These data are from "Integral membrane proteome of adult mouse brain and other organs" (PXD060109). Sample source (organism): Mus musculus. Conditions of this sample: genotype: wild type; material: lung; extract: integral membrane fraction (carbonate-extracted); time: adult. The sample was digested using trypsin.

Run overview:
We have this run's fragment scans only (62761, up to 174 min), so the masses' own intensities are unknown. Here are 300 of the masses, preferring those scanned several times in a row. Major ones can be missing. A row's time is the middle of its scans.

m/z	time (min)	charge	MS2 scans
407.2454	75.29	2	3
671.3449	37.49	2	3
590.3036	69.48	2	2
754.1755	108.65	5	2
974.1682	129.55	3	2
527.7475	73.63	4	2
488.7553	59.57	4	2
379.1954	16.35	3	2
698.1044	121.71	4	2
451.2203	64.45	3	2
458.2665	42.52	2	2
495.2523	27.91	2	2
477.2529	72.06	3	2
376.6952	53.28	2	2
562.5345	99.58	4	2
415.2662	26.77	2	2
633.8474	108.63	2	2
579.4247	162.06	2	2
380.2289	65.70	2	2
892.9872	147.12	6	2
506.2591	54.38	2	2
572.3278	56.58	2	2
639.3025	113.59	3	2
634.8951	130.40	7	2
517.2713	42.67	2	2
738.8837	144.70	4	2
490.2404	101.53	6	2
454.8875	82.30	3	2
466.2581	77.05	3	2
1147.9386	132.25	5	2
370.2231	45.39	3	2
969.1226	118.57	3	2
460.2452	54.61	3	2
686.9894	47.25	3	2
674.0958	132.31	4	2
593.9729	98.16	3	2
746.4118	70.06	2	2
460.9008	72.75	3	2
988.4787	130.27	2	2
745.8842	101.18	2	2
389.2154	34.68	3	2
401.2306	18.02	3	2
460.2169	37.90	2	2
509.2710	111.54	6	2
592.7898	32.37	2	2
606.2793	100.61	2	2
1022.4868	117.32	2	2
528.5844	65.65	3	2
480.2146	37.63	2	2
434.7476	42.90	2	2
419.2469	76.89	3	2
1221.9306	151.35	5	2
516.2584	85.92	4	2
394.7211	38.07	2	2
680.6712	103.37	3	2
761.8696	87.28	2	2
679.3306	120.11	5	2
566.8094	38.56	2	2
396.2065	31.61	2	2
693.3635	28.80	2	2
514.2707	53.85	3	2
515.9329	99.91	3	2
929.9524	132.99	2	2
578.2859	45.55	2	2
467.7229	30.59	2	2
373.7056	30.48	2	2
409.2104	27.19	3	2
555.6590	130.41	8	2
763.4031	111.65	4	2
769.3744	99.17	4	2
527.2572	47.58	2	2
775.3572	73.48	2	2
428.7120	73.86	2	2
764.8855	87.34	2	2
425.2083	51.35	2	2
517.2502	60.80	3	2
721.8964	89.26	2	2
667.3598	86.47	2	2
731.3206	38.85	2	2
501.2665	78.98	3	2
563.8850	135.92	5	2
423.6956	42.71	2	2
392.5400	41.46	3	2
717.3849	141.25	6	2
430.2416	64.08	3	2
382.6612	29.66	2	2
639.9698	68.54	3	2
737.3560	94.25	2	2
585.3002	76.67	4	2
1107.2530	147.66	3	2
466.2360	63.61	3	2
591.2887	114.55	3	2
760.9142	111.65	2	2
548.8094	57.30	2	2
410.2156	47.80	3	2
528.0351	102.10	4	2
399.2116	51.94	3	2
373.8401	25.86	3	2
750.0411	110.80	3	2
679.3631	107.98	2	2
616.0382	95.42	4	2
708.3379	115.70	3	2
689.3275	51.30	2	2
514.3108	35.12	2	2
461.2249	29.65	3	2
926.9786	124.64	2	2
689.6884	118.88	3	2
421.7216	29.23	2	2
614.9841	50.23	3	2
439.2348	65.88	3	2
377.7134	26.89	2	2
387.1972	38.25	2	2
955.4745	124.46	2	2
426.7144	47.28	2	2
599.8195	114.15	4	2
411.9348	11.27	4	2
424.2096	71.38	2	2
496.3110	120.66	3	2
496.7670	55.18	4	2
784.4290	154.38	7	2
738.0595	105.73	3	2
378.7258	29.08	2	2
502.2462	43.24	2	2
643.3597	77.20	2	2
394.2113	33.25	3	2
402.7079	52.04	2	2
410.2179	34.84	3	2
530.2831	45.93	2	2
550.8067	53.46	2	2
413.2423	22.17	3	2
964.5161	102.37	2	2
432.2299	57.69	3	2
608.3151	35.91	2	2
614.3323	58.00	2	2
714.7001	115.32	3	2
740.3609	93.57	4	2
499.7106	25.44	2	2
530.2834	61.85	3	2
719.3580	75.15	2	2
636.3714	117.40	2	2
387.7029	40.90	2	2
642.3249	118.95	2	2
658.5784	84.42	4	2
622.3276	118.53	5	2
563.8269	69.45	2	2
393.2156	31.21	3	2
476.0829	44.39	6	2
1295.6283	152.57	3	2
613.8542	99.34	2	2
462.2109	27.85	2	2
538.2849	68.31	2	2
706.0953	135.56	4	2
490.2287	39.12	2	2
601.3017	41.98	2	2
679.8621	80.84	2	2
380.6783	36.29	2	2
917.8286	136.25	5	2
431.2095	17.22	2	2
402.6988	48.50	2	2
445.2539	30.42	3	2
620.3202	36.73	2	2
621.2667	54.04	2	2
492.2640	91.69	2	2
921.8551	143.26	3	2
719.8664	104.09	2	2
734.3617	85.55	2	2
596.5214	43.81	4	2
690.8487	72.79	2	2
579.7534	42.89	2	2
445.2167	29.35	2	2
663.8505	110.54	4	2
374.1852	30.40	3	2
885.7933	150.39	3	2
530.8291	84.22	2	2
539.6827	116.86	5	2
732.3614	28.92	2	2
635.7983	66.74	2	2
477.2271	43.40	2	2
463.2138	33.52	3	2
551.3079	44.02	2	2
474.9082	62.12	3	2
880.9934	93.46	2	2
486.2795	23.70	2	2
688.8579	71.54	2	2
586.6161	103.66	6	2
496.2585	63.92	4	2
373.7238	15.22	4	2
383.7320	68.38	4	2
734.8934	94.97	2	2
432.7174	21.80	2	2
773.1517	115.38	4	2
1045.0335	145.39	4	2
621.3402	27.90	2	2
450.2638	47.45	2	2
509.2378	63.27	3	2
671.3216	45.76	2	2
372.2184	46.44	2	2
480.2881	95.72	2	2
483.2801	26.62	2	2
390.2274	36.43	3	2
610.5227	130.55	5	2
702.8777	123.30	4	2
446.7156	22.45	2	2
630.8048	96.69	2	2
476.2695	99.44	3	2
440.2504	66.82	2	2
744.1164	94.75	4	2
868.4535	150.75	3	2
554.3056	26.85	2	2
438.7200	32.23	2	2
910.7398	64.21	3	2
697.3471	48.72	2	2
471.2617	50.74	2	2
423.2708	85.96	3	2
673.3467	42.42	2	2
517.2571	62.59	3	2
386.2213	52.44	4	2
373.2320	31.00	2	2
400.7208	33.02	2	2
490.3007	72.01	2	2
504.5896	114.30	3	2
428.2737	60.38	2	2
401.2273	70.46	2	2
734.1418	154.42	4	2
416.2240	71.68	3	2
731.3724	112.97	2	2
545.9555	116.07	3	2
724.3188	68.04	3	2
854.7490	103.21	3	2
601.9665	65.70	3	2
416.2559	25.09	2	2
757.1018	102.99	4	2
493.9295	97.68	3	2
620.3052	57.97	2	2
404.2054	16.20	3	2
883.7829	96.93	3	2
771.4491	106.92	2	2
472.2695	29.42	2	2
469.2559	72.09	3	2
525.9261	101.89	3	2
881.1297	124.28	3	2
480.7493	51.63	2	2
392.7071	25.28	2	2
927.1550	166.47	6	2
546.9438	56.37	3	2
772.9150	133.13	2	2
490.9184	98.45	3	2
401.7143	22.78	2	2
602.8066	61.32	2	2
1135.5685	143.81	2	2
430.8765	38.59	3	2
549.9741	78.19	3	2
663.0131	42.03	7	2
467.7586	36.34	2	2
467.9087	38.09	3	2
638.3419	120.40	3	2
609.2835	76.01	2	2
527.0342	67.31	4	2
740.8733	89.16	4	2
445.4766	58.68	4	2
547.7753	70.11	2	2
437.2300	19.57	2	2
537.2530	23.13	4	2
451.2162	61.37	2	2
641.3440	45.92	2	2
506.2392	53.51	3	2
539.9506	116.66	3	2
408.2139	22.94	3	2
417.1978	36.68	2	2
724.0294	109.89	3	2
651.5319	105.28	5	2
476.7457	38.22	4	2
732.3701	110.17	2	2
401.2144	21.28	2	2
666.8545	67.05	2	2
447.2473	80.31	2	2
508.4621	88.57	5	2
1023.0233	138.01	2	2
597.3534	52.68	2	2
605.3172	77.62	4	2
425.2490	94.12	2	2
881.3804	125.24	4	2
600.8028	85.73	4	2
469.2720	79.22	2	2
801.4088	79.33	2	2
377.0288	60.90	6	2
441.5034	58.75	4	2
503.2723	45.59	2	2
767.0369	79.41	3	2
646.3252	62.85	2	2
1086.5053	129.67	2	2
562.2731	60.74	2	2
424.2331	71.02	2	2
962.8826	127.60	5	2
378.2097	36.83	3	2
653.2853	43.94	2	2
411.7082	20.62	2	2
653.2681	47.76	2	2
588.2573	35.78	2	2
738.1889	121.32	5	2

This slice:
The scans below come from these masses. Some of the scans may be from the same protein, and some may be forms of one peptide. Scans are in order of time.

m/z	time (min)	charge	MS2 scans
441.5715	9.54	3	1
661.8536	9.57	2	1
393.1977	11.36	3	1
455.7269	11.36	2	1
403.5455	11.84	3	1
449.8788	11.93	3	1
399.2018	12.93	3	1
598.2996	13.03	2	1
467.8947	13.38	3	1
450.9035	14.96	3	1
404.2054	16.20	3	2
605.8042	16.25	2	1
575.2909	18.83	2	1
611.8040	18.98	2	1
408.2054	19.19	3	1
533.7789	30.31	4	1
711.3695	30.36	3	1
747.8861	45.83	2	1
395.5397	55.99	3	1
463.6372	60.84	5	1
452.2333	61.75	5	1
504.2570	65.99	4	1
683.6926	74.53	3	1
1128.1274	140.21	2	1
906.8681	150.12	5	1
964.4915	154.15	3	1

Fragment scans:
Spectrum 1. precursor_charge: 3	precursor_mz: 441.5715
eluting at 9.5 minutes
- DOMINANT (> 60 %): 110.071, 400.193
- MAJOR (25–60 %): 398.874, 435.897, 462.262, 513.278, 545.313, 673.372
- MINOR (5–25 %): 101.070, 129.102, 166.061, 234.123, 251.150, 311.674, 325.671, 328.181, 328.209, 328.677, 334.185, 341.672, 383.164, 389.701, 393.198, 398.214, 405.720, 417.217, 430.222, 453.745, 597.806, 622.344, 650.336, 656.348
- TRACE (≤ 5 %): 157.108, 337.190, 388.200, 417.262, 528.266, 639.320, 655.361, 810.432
Likeliest peptide: RQDLHQQNRK (0.99)
Source protein: Epithelial membrane protein 2 (Emp2, O88662)
Peak annotations: [(101.07, "imm(Q)"), (110.07, "imm(H)"), (129.10, "y1-18"), (251.15, "internal LH"), (325.67, "b5(2+)"), (328.68, "y5-17(2+)"), (337.19, "y5(2+)"), (383.16, "b3-17"), (389.70, "b6(2+)"), (400.19, "b3"), (405.72, "y6(2+)"), (435.90, "p-17(3+)"), (453.75, "y7-17(2+)"), (462.26, "y7(2+)"), (513.28, "b4"), (545.31, "y4"), (622.34, "a5"), (650.34, "b5"), (656.35, "y5-17"), (673.37, "y5"), (810.43, "y6")]

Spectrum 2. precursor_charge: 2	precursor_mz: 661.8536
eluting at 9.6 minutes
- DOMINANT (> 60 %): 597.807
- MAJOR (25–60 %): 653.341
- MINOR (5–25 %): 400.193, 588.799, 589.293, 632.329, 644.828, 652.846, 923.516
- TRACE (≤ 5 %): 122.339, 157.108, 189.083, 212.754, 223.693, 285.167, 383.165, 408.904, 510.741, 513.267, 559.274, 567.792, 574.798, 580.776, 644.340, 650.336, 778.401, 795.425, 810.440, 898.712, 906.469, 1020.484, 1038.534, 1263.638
Same neutral mass as scan 1, at another charge and at about the same time. Shared peaks include scan 1's b3, b5 and y6.
Likeliest peptide: RQDLHQQNRK (0.99)
Source protein: Epithelial membrane protein 2 (Emp2, O88662)
Peak annotations: [(285.17, "b2"), (383.17, "b3-17"), (400.19, "b3"), (574.80, "y9-18(2+)"), (588.80, "b9(2+)"), (632.33, "b5-18"), (650.34, "b5"), (652.85, "p-18(2+)"), (653.34, "p-17(2+)"), (778.40, "b6"), (810.44, "y6"), (906.47, "b7"), (923.52, "y7"), (1020.48, "b8"), (1038.53, "y8")]

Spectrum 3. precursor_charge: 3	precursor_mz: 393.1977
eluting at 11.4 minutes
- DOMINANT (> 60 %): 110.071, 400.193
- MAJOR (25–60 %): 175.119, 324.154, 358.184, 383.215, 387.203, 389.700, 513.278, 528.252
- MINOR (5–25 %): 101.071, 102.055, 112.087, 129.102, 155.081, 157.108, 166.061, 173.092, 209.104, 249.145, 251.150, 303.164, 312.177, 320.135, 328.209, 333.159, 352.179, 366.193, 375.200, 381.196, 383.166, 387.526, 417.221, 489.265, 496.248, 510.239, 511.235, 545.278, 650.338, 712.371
Relative to scan 1, the neutral mass is about 145.12 Da lighter. Shared peaks include scan 1's b3, b4 and b5. Moved by the same mass, divided by the ion's charge: scan 1's y5 to 528.25 (y4 here), y6(2+) to 333.16 (y5(2+) here), y7(2+) to 389.70 (y6(2+) here).
Likeliest peptide: RQDLHQ[Ammonia-loss]QNR (0.55); RQDLHQQN[Ammonia-loss]R (0.15); RQDLHQQ[Ammonia-loss]NR (0.05); other (0.25)
The fragments leave the site open.
Source protein: Epithelial membrane protein 2 (Emp2, O88662), if the peptide is right
Peak annotations (first sequence): [(101.07, "imm(Q)"), (110.07, "imm(H)"), (112.09, "imm(R-17)"), (157.11, "y1-18"), (175.12, "y1"), (251.15, "internal LH"), (333.16, "y5(2+)"), (383.17, "b3-17"), (387.53, "p-17(3+)"), (389.70, "y6(2+)"), (400.19, "b3"), (417.22, "y3"), (496.25, "b4-17"), (510.24, "y4-18"), (513.28, "b4"), (528.25, "y4"), (650.34, "b5")]

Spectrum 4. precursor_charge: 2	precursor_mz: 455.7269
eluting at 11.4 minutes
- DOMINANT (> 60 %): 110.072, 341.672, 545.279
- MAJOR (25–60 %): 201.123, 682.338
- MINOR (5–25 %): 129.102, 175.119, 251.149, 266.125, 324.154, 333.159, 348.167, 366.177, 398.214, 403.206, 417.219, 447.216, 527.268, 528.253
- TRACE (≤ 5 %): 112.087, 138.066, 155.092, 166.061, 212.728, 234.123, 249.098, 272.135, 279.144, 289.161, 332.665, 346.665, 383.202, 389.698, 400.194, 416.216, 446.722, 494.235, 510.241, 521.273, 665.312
Likeliest peptide: DLHQQNR (0.99)
Source protein: Epithelial membrane protein 2 (Emp2, O88662)
Peak annotations: [(110.07, "imm(H)"), (112.09, "imm(R-17)"), (175.12, "y1"), (201.12, "a2"), (251.15, "internal LH"), (266.13, "internal HQ"), (272.14, "y2-17"), (289.16, "y2"), (333.16, "y5-17(2+)"), (341.67, "y5(2+)"), (348.17, "b3-18"), (366.18, "b3"), (389.70, "y6-17(2+)"), (398.21, "y6(2+)"), (400.19, "y3-17"), (417.22, "y3"), (446.72, "p-18(2+)"), (447.22, "p-17(2+)"), (494.24, "b4"), (527.27, "y4-18"), (528.25, "y4-17"), (545.28, "y4"), (665.31, "y5-17"), (682.34, "y5")]

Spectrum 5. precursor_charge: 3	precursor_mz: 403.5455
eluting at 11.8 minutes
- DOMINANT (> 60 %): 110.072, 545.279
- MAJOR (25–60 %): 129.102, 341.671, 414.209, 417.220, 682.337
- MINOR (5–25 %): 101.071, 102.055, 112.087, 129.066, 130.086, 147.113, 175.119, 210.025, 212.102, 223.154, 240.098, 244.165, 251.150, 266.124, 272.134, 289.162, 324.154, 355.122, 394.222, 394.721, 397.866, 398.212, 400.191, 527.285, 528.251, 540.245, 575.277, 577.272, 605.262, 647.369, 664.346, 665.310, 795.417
Likeliest peptide: R[Methyl]QDLHQQNR (0.45); RQD[Methyl]LHQQNR (0.40)
The fragments leave the site open.
Source protein: Epithelial membrane protein 2 (Emp2, O88662)
Peak annotations (first sequence): [(101.07, "imm(Q)"), (110.07, "imm(H)"), (112.09, "imm(R-17)"), (175.12, "y1"), (223.15, "internal LH-28"), (251.15, "internal LH"), (266.12, "internal HQ"), (272.13, "y2-17"), (289.16, "y2"), (341.67, "y5(2+)"), (397.87, "p-17(3+)"), (398.21, "y6(2+)"), (400.19, "y3-17"), (414.21, "b3"), (417.22, "y3"), (528.25, "y4-17"), (545.28, "y4"), (664.35, "b5"), (665.31, "y5-17"), (682.34, "y5"), (795.42, "y6")]

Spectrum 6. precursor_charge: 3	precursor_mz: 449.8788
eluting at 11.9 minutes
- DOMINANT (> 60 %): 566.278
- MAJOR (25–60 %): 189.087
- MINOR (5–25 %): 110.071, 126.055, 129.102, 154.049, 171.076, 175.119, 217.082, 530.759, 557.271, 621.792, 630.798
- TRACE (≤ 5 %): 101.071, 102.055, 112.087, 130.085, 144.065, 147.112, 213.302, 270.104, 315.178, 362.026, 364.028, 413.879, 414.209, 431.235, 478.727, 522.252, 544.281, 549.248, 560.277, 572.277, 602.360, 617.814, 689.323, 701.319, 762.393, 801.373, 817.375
Likeliest peptide: SEASRQEEQQR (0.99)
Source protein: Ribosome-binding protein 1 (Rrbp1, Q99PL5)
Peak annotations: [(101.07, "imm(Q)"), (102.06, "imm(E)"), (112.09, "imm(R-17)"), (175.12, "y1"), (189.09, "a2"), (217.08, "b2"), (270.10, "b3-18"), (315.18, "internal ASR"), (414.21, "y3-17"), (431.24, "y3"), (478.73, "y7-17(2+)"), (530.76, "y8(2+)"), (557.27, "y9-18(2+)"), (560.28, "y4"), (566.28, "y9(2+)"), (621.79, "y10-18(2+)"), (630.80, "y10(2+)"), (689.32, "y5"), (817.38, "y6")]

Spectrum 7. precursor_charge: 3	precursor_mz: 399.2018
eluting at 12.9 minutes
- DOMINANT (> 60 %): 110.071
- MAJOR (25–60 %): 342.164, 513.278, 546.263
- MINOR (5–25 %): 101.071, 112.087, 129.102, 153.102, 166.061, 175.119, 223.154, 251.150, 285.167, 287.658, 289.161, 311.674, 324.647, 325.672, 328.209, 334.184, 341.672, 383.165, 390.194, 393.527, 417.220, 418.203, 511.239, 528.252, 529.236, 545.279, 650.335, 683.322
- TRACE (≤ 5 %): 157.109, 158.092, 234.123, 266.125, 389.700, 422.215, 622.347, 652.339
Relative to scan 2, the neutral mass is about 127.11 Da lighter. Recurring here: scan 2's b2 and b5. Moved by the same mass: scan 2's y6 to 683.32 (y5 here).
Likeliest peptide: RQDLHQQ[Deamidated]NR (0.70); RQDLHQQN[Deamidated]R (0.15); RQDLHQ[Deamidated]QNR (0.15)
The fragments leave the site open.
Source protein: Epithelial membrane protein 2 (Emp2, O88662)
Peak annotations (first sequence): [(101.07, "imm(Q)"), (110.07, "imm(H)"), (112.09, "imm(R-17)"), (157.11, "y1-18"), (158.09, "y1-17"), (175.12, "y1"), (223.15, "internal LH-28"), (251.15, "internal LH"), (266.13, "internal HQ"), (285.17, "b2"), (289.16, "y2"), (325.67, "b5(2+)"), (342.16, "y5(2+)"), (383.17, "b3-17"), (389.70, "b6(2+)"), (390.19, "y6-17(2+)"), (393.53, "p-17(3+)"), (418.20, "y3"), (511.24, "b8(2+)"), (513.28, "b4"), (528.25, "y4-18"), (529.24, "y4-17"), (546.26, "y4"), (650.34, "b5"), (683.32, "y5")]

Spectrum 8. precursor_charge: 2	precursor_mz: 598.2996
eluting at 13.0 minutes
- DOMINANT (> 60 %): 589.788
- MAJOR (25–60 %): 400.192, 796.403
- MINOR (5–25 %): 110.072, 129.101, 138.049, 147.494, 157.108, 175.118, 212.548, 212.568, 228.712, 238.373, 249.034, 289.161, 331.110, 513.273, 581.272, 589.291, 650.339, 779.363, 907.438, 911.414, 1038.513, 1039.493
Against scan 2, this peptide measures about 127.11 Da lighter. Recurring here: that scan's b3 and b5. Shifted by that mass: scan 2's y7 to 796.40 (y6 here).
Likeliest peptide: RQDLHQQ[Deamidated]NR (0.75); RQDLHQ[Deamidated]QNR (0.25)
The fragments leave the site open.
Source protein: Epithelial membrane protein 2 (Emp2, O88662)
Peak annotations (first sequence): [(110.07, "imm(H)"), (157.11, "y1-18"), (175.12, "y1"), (289.16, "y2"), (400.19, "b3"), (513.27, "b4"), (589.29, "p-18(2+)"), (589.79, "p-17(2+)"), (650.34, "b5"), (796.40, "y6"), (907.44, "b7"), (1039.49, "y8")]

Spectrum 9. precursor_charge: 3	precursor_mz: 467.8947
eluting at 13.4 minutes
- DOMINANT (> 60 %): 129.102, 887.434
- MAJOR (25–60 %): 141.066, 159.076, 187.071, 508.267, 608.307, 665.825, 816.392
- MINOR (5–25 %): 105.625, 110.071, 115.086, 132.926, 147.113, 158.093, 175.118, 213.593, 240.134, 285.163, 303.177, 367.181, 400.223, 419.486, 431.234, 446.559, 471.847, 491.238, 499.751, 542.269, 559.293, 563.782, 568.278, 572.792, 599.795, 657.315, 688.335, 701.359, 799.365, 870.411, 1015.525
Likeliest peptide: ADAEKAQEQQQR (0.99)
Source protein: Ribosome-binding protein 1 (Rrbp1, Q99PL5)
Peak annotations: [(158.09, "y1-17"), (159.08, "a2"), (175.12, "y1"), (187.07, "b2"), (303.18, "y2"), (431.23, "y3"), (499.75, "y8-17(2+)"), (508.27, "y8(2+)"), (542.27, "y4-17"), (559.29, "y4"), (563.78, "y9-18(2+)"), (572.79, "y9(2+)"), (599.80, "y10-17(2+)"), (608.31, "y10(2+)"), (665.83, "y11(2+)"), (688.34, "y5"), (799.37, "y6-17"), (816.39, "y6"), (870.41, "y7-17"), (887.43, "y7"), (1015.53, "y8")]

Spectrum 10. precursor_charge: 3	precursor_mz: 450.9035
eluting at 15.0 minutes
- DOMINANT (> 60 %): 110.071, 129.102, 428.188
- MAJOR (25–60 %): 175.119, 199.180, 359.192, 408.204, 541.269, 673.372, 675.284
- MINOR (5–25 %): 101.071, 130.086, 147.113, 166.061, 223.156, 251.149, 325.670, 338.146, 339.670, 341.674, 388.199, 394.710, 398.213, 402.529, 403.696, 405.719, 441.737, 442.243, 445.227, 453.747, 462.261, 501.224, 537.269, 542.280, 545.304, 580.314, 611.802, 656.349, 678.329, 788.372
Compared with scan 1, this peptide measures about 28.00 Da heavier. The peaks in common include scan 1's y5, y6(2+) and y7(2+). Shifted by that mass, divided by the ion's charge: scan 1's b3 to 428.19, b4 to 541.27, b5 to 678.33, b5(2+) to 339.67, b6(2+) to 403.70.
Likeliest peptide: [Formyl]-RQDLHQQNRK (0.80); other (0.20)
Source protein: Epithelial membrane protein 2 (Emp2, O88662), if the peptide is right
Peak annotations: [(101.07, "imm(Q)"), (110.07, "imm(H)"), (129.10, "y1-18"), (130.09, "y1-17"), (147.11, "y1"), (223.16, "internal LH-28"), (251.15, "internal LH"), (339.67, "b5(2+)"), (403.70, "b6(2+)"), (405.72, "y6(2+)"), (428.19, "b3"), (445.23, "p-17(3+)"), (453.75, "y7-17(2+)"), (462.26, "y7(2+)"), (541.27, "b4"), (656.35, "y5-17"), (673.37, "y5"), (678.33, "b5"), (788.37, "b6-18")]

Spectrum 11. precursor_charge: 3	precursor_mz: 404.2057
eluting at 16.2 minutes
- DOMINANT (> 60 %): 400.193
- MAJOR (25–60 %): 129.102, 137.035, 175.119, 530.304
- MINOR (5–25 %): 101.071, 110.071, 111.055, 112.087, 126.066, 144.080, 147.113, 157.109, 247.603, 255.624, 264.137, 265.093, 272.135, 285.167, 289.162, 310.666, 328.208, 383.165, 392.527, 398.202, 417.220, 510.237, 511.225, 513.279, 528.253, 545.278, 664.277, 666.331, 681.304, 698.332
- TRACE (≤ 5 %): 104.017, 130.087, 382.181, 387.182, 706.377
Against scan 2, this peptide measures about 112.10 Da lighter. Recurring here: scan 2's b2 and b3. Shifted by that mass: that scan's y6 to 698.33 (y5 here).
Likeliest peptide: RQDLH[Oxidation]QQNR (0.90)
Source protein: Epithelial membrane protein 2 (Emp2, O88662)
Peak annotations: [(101.07, "imm(Q)"), (110.07, "imm(H)"), (112.09, "imm(R-17)"), (157.11, "y1-18"), (175.12, "y1"), (272.14, "y2-17"), (285.17, "b2"), (289.16, "y2"), (382.18, "b3-18"), (383.17, "b3-17"), (398.20, "p-18(3+)"), (400.19, "b3"), (417.22, "y3"), (510.24, "b8-17(2+)"), (513.28, "b4"), (528.25, "y4-17"), (545.28, "y4"), (666.33, "b5"), (681.30, "y5-17"), (698.33, "y5")]

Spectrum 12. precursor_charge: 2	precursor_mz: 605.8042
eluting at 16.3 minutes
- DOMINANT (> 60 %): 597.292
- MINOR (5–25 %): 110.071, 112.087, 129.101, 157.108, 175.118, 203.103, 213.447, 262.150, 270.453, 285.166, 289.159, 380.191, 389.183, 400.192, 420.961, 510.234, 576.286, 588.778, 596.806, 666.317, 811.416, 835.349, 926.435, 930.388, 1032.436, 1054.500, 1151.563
The same neutral mass as scan 11, at another charge and at about the same time. Shared peaks include that scan's b2, b3, y1 and y2.
Likeliest peptide: RQDLH[Oxidation]QQNR (0.65); other (0.35)
Source protein: Epithelial membrane protein 2 (Emp2, O88662), if the peptide is right
Peak annotations: [(110.07, "imm(H)"), (112.09, "imm(R-17)"), (157.11, "y1-18"), (175.12, "y1"), (285.17, "b2"), (289.16, "y2"), (389.18, "b6-17(2+)"), (400.19, "b3"), (510.23, "b8-17(2+)"), (597.29, "p-17(2+)"), (811.42, "y6"), (926.44, "y7"), (1054.50, "y8")]

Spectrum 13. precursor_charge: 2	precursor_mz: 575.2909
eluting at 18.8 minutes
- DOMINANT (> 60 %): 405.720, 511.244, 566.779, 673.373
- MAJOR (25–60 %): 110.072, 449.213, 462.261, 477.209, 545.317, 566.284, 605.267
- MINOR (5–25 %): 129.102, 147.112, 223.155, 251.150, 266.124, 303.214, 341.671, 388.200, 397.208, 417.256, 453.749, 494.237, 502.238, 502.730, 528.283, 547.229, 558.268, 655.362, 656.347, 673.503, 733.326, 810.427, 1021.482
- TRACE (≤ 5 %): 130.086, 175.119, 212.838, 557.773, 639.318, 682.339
Relative to scan 2, the neutral mass is about 173.13 Da lighter. Shared peaks include scan 2's y6. Moved by the same mass, divided by the ion's charge: that scan's b5 to 477.21 (b4 here), b6 to 605.27 (b5 here), b9(2+) to 502.24 (b8(2+) here).
Likeliest peptide: [Gln->pyro-Glu]-QDLHQQNRK (0.99)
Source protein: Epithelial membrane protein 2 (Emp2, O88662)
Peak annotations: [(110.07, "imm(H)"), (129.10, "y1-18"), (130.09, "y1-17"), (147.11, "y1"), (223.16, "internal LH-28"), (251.15, "internal LH"), (266.12, "internal HQ"), (303.21, "y2"), (397.21, "y6-17(2+)"), (405.72, "y6(2+)"), (417.26, "y3"), (449.21, "a4"), (453.75, "y7-17(2+)"), (462.26, "y7(2+)"), (477.21, "b4"), (494.24, "internal DLHQ"), (502.24, "b8(2+)"), (528.28, "y4-17"), (545.32, "y4"), (566.28, "p-18(2+)"), (566.78, "p-17(2+)"), (605.27, "b5"), (656.35, "y5-17"), (673.37, "y5"), (733.33, "b6"), (810.43, "y6")]

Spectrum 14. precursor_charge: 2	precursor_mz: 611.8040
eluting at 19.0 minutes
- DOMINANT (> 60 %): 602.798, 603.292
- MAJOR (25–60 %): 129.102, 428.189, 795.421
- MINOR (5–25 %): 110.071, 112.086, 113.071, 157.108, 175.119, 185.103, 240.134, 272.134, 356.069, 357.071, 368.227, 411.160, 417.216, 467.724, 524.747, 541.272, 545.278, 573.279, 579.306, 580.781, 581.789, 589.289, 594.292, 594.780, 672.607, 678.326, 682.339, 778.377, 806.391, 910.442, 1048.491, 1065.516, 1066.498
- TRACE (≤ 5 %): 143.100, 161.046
Compared with scan 11, this peptide measures about 12.00 Da heavier. Shared peaks include scan 11's y1, y3 and y4. Moved by the same mass: scan 11's b5 to 678.33.
Likeliest peptide: [Formyl]-RQDLHQQNR (0.65); other (0.35)
Source protein: Epithelial membrane protein 2 (Emp2, O88662), if the peptide is right
Peak annotations: [(110.07, "imm(H)"), (112.09, "imm(R-17)"), (157.11, "a1"), (175.12, "y1"), (185.10, "b1"), (272.13, "y2-17"), (411.16, "b3-17"), (417.22, "y3"), (428.19, "b3"), (467.72, "b7(2+)"), (524.75, "b8(2+)"), (541.27, "b4"), (545.28, "y4"), (602.80, "p-18(2+)"), (603.29, "p-17(2+)"), (678.33, "b5"), (682.34, "y5"), (795.42, "y6"), (806.39, "b6"), (910.44, "y7"), (1048.49, "b8")]

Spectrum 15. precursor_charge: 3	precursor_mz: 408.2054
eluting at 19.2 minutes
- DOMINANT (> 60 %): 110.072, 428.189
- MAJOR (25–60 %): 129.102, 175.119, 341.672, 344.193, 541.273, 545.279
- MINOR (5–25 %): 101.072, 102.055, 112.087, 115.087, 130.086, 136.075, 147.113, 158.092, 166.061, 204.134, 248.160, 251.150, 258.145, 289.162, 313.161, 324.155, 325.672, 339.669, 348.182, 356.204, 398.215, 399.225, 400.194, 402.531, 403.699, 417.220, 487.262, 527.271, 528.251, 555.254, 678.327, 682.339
Relative to scan 11, this peptide measures about 12.00 Da heavier. Shared peaks include scan 11's y1, y2, y3 and y4. Moved by the same mass: scan 11's b5 to 678.33.
Likeliest peptide: [Formyl]-RQDLHQQNR (0.85); other (0.15)
Source protein: Epithelial membrane protein 2 (Emp2, O88662)
Peak annotations: [(101.07, "imm(Q)"), (110.07, "imm(H)"), (112.09, "imm(R-17)"), (158.09, "y1-17"), (175.12, "y1"), (251.15, "internal LH"), (289.16, "y2"), (313.16, "b2"), (339.67, "b5(2+)"), (341.67, "y5(2+)"), (398.22, "y6(2+)"), (400.19, "a3"), (402.53, "p-17(3+)"), (403.70, "b6(2+)"), (417.22, "y3"), (428.19, "b3"), (527.27, "y4-18"), (528.25, "y4-17"), (541.27, "b4"), (545.28, "y4"), (678.33, "b5"), (682.34, "y5")]

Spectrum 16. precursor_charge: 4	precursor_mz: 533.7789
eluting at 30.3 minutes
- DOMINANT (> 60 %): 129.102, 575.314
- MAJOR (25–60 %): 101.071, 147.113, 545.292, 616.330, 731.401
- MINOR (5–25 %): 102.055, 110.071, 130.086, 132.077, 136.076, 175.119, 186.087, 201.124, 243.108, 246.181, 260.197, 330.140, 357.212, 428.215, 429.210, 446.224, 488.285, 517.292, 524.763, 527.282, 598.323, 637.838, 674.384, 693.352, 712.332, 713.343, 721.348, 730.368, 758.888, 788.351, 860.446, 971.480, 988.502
Likeliest peptide: KTDTVANQGTKQEGVSNQVK (0.99)
Source protein: Ribosome-binding protein 1 (Rrbp1, Q99PL5)
Peak annotations: [(101.07, "imm(Q)"), (102.06, "imm(E)"), (129.10, "y1-18"), (130.09, "y1-17"), (147.11, "y1"), (186.09, "internal AN"), (201.12, "internal TV"), (243.11, "internal NQ"), (246.18, "y2"), (330.14, "internal SNQ"), (357.21, "y3-17"), (428.22, "b4-18"), (429.21, "internal VSNQ"), (446.22, "b4"), (488.29, "y4"), (527.28, "b5-18"), (545.29, "b5"), (575.31, "y5"), (598.32, "b6-18"), (616.33, "b6"), (637.84, "y12(2+)"), (674.38, "y6"), (693.35, "y13-17(2+)"), (713.34, "b7-17"), (721.35, "b14-17(2+)"), (730.37, "b7"), (731.40, "y7"), (758.89, "y14(2+)"), (860.45, "y8"), (971.48, "y9-17"), (988.50, "y9")]

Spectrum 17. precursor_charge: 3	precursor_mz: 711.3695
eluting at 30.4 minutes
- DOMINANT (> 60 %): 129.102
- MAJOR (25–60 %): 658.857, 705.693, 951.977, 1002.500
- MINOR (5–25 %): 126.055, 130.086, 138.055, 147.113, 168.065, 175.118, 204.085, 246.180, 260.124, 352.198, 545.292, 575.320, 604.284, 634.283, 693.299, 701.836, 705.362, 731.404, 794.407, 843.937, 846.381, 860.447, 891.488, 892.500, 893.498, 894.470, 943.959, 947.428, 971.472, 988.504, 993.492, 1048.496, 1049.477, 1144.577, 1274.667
The same neutral mass as scan 16, at another charge and at about the same time. The peaks in common include scan 16's b5, y1, y2, y5, y7, y8 and y9.
Likeliest peptide: KTDTVANQGTKQEGVSNQVK (0.99)
Source protein: Ribosome-binding protein 1 (Rrbp1, Q99PL5)
Peak annotations: [(129.10, "y1-18"), (130.09, "y1-17"), (147.11, "y1"), (246.18, "y2"), (545.29, "b5"), (575.32, "y5"), (705.36, "p-18(3+)"), (705.69, "p-17(3+)"), (731.40, "y7"), (794.41, "y15(2+)"), (843.94, "y16(2+)"), (860.45, "y8"), (894.47, "y17(2+)"), (943.96, "b18(2+)"), (951.98, "y18(2+)"), (971.47, "y9-17"), (988.50, "y9"), (993.49, "b19(2+)"), (1002.50, "y19(2+)"), (1144.58, "b11"), (1274.67, "y12")]

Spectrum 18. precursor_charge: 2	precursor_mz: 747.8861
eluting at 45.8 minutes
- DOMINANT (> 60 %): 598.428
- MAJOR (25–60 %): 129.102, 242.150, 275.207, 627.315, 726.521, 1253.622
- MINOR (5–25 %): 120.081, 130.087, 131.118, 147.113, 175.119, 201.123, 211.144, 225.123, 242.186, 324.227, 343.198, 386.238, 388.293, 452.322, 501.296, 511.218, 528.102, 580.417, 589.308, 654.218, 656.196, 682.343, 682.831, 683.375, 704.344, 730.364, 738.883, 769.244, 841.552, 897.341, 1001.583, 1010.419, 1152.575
Likeliest peptide: not identified

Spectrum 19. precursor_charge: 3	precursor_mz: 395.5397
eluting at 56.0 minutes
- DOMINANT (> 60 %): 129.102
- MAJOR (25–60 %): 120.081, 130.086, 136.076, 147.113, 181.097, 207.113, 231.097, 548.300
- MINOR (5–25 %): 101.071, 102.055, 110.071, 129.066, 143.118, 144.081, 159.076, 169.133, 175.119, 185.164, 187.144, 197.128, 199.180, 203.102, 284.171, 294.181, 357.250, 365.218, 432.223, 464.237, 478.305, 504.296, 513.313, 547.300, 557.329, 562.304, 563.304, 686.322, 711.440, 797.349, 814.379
Likeliest peptide: TGVIQDTWHK (0.99)
Source protein: Ribosome-binding protein 1 (Rrbp1, Q99PL5)
Peak annotations: [(101.07, "imm(Q)"), (110.07, "imm(H)"), (129.10, "y1-18"), (130.09, "y1-17"), (147.11, "y1"), (159.08, "b2"), (284.17, "y2"), (464.24, "y7(2+)"), (686.32, "y5"), (797.35, "y6-17"), (814.38, "y6")]

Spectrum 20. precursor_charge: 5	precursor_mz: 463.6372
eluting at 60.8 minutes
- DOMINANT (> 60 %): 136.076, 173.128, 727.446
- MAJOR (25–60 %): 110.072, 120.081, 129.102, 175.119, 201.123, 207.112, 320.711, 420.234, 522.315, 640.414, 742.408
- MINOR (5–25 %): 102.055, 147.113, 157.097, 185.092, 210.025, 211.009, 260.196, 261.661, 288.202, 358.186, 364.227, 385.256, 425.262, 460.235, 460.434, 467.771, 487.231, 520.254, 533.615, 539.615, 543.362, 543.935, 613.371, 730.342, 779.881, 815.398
Likeliest peptide: SRHEEH[Carbamidomethyl]ERPPFVAYPHLR (0.15); SRH[Carbamidomethyl]EEHERPPFVAYPHLR (0.15); other (0.70)
The fragments leave the site open.
Source protein: Cytochrome c oxidase subunit 6A1, mitochondrial (Cox6a1, P43024), if the peptide is right
Peak annotations (first sequence): [(102.06, "imm(E)"), (110.07, "imm(H)"), (120.08, "imm(F)"), (136.08, "imm(Y)"), (175.12, "y1"), (261.66, "y4(2+)"), (288.20, "y2"), (425.26, "y3"), (460.24, "p-17(5+)"), (460.43, "p-17(5+) iso1"), (487.23, "b11(3+)"), (520.25, "b12(3+)"), (522.32, "y4"), (543.94, "b13(3+)"), (730.34, "b11(2+)"), (779.88, "b12(2+)"), (815.40, "b13(2+)")]

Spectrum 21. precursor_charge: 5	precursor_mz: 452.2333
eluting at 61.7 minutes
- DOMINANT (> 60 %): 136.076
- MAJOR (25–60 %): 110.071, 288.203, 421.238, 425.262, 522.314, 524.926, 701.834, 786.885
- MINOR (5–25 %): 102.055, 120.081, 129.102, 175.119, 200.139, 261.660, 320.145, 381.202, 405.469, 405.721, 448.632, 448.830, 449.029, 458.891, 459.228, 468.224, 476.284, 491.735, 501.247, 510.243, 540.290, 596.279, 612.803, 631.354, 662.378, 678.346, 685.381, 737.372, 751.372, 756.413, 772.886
Likeliest peptide: SRHEEHERPPFVAYPHLR (0.99)
Source protein: Cytochrome c oxidase subunit 6A1, mitochondrial (Cox6a1, P43024)
Peak annotations: [(102.06, "imm(E)"), (110.07, "imm(H)"), (120.08, "imm(F)"), (136.08, "imm(Y)"), (175.12, "y1"), (261.66, "y4(2+)"), (288.20, "y2"), (320.15, "b5(2+)"), (381.20, "b3"), (425.26, "y3"), (448.63, "p-18(5+)"), (448.83, "p-17(5+)"), (449.03, "p-17(5+) iso1"), (468.22, "b11(3+)"), (501.25, "b12(3+)"), (510.24, "b4"), (522.31, "y4"), (524.93, "b13(3+)"), (540.29, "y13(3+)"), (685.38, "y5"), (701.83, "b11(2+)"), (751.37, "b12(2+)"), (756.41, "y6"), (786.89, "b13(2+)")]

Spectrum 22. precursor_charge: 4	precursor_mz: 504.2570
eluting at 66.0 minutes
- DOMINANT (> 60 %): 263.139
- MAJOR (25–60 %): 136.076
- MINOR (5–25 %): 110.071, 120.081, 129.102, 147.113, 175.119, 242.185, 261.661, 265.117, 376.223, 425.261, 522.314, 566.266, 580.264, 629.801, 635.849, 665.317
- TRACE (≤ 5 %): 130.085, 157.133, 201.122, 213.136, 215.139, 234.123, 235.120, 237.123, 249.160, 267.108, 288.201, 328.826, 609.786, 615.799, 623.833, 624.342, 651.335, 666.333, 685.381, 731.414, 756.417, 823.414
Against scan 21, the neutral mass is about 243.13 Da lighter. The peaks in common include that scan's y1, y2, y3, y4, y4(2+), y5 and y6. Moved by the same mass, divided by the ion's charge: scan 21's b4 to 267.11 (b2 here), b11(2+) to 580.26 (b9(2+) here), b12(2+) to 629.80 (b10(2+) here), b13(2+) to 665.32 (b11(2+) here).
Likeliest peptide: HEEHERPPFVAYPHLR (0.99)
Source protein: Cytochrome c oxidase subunit 6A1, mitochondrial (Cox6a1, P43024)
Peak annotations: [(110.07, "imm(H)"), (120.08, "imm(F)"), (136.08, "imm(Y)"), (175.12, "y1"), (213.14, "y3(2+)"), (235.12, "internal PH"), (261.66, "y4(2+)"), (267.11, "b2"), (288.20, "y2"), (425.26, "y3"), (522.31, "y4"), (580.26, "b9(2+)"), (629.80, "b10(2+)"), (665.32, "b11(2+)"), (685.38, "y5"), (756.42, "y6")]

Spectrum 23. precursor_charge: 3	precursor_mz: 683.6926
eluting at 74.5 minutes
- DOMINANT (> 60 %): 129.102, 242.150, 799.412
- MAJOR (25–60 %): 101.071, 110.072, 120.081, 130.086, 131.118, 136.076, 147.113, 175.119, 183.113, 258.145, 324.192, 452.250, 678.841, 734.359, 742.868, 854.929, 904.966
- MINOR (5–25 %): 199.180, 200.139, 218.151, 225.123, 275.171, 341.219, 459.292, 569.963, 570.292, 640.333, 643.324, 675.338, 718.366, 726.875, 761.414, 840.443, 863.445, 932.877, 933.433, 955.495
Likeliest peptide: [Gln->pyro-Glu]-QVLQLQASHKESEEALQK (0.90)
Source protein: Ribosome-binding protein 1 (Rrbp1, Q99PL5)
Peak annotations: [(101.07, "imm(Q)"), (110.07, "imm(H)"), (129.10, "y1-18"), (130.09, "y1-17"), (147.11, "y1"), (183.11, "a2"), (242.15, "internal LQ"), (258.15, "y2-17"), (275.17, "y2"), (324.19, "b3"), (341.22, "internal VLQ"), (452.25, "b4"), (459.29, "y4"), (643.32, "y11(2+)"), (678.84, "y12(2+)"), (734.36, "y13-17(2+)"), (742.87, "y13(2+)"), (799.41, "y14(2+)"), (854.93, "y15-17(2+)"), (863.45, "y15(2+)")]

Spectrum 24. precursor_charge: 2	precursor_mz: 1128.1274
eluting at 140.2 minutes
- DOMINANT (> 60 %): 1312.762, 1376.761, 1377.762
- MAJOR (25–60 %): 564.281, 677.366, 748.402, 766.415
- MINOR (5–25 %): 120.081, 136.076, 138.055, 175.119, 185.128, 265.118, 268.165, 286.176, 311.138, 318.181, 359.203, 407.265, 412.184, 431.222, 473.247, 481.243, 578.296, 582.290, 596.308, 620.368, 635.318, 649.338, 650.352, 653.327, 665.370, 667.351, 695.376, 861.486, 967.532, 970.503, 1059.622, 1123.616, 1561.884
Likeliest peptide: ALTYFVALPGVGVSM[Oxidation]LNVFLK (0.99)
Source protein: Cytochrome c oxidase subunit 6A1, mitochondrial (Cox6a1, P43024)
Peak annotations: [(120.08, "imm(F)"), (136.08, "imm(Y)"), (185.13, "b2"), (265.12, "internal TY"), (268.17, "b3-18"), (286.18, "b3"), (311.14, "internal YF"), (318.18, "internal FVA"), (407.27, "y3"), (412.18, "internal TYF"), (481.24, "internal YFVA"), (578.30, "b5-18"), (596.31, "b5"), (677.37, "b6-18"), (695.38, "b6"), (748.40, "b7-18"), (766.42, "b7"), (861.49, "b8-18"), (967.53, "y8"), (1059.62, "y10-64"), (1123.62, "y10"), (1312.76, "y13-64"), (1376.76, "y13"), (1377.76, "y13 iso1")]

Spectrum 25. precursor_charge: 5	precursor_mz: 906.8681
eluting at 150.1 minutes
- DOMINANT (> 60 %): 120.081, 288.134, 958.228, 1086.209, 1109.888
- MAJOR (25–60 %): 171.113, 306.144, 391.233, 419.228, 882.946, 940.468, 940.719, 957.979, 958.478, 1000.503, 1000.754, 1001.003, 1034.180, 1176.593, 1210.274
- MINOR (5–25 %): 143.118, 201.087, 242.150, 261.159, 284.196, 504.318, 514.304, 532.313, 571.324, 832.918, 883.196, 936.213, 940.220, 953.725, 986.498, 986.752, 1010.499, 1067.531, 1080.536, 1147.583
Likeliest peptide: no confident match

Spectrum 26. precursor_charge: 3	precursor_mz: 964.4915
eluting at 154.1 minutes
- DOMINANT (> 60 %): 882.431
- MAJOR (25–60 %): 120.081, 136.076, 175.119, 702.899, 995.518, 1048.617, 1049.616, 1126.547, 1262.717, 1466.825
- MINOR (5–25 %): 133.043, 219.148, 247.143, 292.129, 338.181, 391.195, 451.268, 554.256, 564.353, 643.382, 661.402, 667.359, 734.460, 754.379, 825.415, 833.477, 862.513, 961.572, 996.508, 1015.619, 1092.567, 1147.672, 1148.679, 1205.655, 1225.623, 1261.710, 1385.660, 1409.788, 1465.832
Likeliest peptide: FVLTSIIQLMSC[Carbamidomethyl]LC[Carbamidomethyl]VMIGASIYTDR (0.99)
Source protein: Epithelial membrane protein 2 (Emp2, O88662)
Peak annotations: [(120.08, "imm(F)"), (133.04, "imm(C(cam))"), (136.08, "imm(Y)"), (175.12, "y1"), (219.15, "a2"), (247.14, "b2"), (391.20, "y3"), (554.26, "y4"), (643.38, "b6-18"), (661.40, "b6"), (754.38, "y6"), (825.42, "y7"), (882.43, "y8"), (995.52, "y9"), (1015.62, "b9"), (1126.55, "y10"), (1225.62, "y11"), (1385.66, "y12")]
Likely co-fragmented peptide: GLYQGFNVSVQGIIIYR, charge 2, m/z 964.03; its peaks: y2 338.18, y3 451.27, y4 564.35, y6 734.46, y7 862.51, y9 1048.62

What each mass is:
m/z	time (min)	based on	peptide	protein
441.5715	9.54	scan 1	RQDLHQQNRK	Emp2
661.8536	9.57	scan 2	RQDLHQQNRK	Emp2
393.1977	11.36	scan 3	RQDLHQ[Ammonia-loss]QNR (uncertain)	Emp2, if the peptide is right
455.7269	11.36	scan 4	DLHQQNR	Emp2
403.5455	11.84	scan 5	R[Methyl]QDLHQQNR (site uncertain)	Emp2
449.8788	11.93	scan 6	SEASRQEEQQR	Rrbp1
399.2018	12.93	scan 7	RQDLHQQ[Deamidated]NR (site uncertain)	Emp2
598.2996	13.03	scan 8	RQDLHQQ[Deamidated]NR (site uncertain)	Emp2
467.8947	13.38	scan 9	ADAEKAQEQQQR	Rrbp1
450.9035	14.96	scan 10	[Formyl]-RQDLHQQNRK (uncertain)	Emp2, if the peptide is right
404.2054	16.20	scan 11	RQDLH[Oxidation]QQNR	Emp2
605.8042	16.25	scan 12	RQDLH[Oxidation]QQNR (uncertain)	Emp2, if the peptide is right
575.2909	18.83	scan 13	[Gln->pyro-Glu]-QDLHQQNRK	Emp2
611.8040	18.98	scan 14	[Formyl]-RQDLHQQNR (uncertain)	Emp2, if the peptide is right
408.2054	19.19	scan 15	[Formyl]-RQDLHQQNR	Emp2
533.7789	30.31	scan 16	KTDTVANQGTKQEGVSNQVK	Rrbp1
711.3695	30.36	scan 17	KTDTVANQGTKQEGVSNQVK	Rrbp1
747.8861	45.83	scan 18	no label	-
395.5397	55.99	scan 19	TGVIQDTWHK	Rrbp1
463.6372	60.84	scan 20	SRHEEH[Carbamidomethyl]ERPPFVAYPHLR (only a guess)	Cox6a1, if the peptide is right
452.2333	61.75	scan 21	SRHEEHERPPFVAYPHLR	Cox6a1
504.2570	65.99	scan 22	HEEHERPPFVAYPHLR	Cox6a1
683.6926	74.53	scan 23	[Gln->pyro-Glu]-QVLQLQASHKESEEALQK	Rrbp1
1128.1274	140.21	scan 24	ALTYFVALPGVGVSM[Oxidation]LNVFLK	Cox6a1
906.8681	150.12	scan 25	no label	-
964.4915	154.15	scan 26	FVLTSIIQLMSC[Carbamidomethyl]LC[Carbamidomethyl]VMIGASIYTDR	Emp2

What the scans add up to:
- Scans 1, 2, 4, 5, 7, 8, 11, 13, 15 and 26: 5 peptides of Epithelial membrane protein 2 (Emp2, O88662). These scans cover residues 100-134 of its 172 residues. Scans 3, 10, 12 and 14 may belong here too.
- Scans 6, 9, 16, 17, 19 and 23: 5 peptides of Ribosome-binding protein 1 (Rrbp1, Q99PL5). These scans cover residues 742-761, 881-890, 1045-1055, 1068-1085 and 1106-1117 of its 1605 residues.
- Scans 21, 22 and 24: 3 peptides of Cytochrome c oxidase subunit 6A1, mitochondrial (Cox6a1, P43024). These scans cover residues 42-80 of its 111 residues. Scan 20 may belong here too.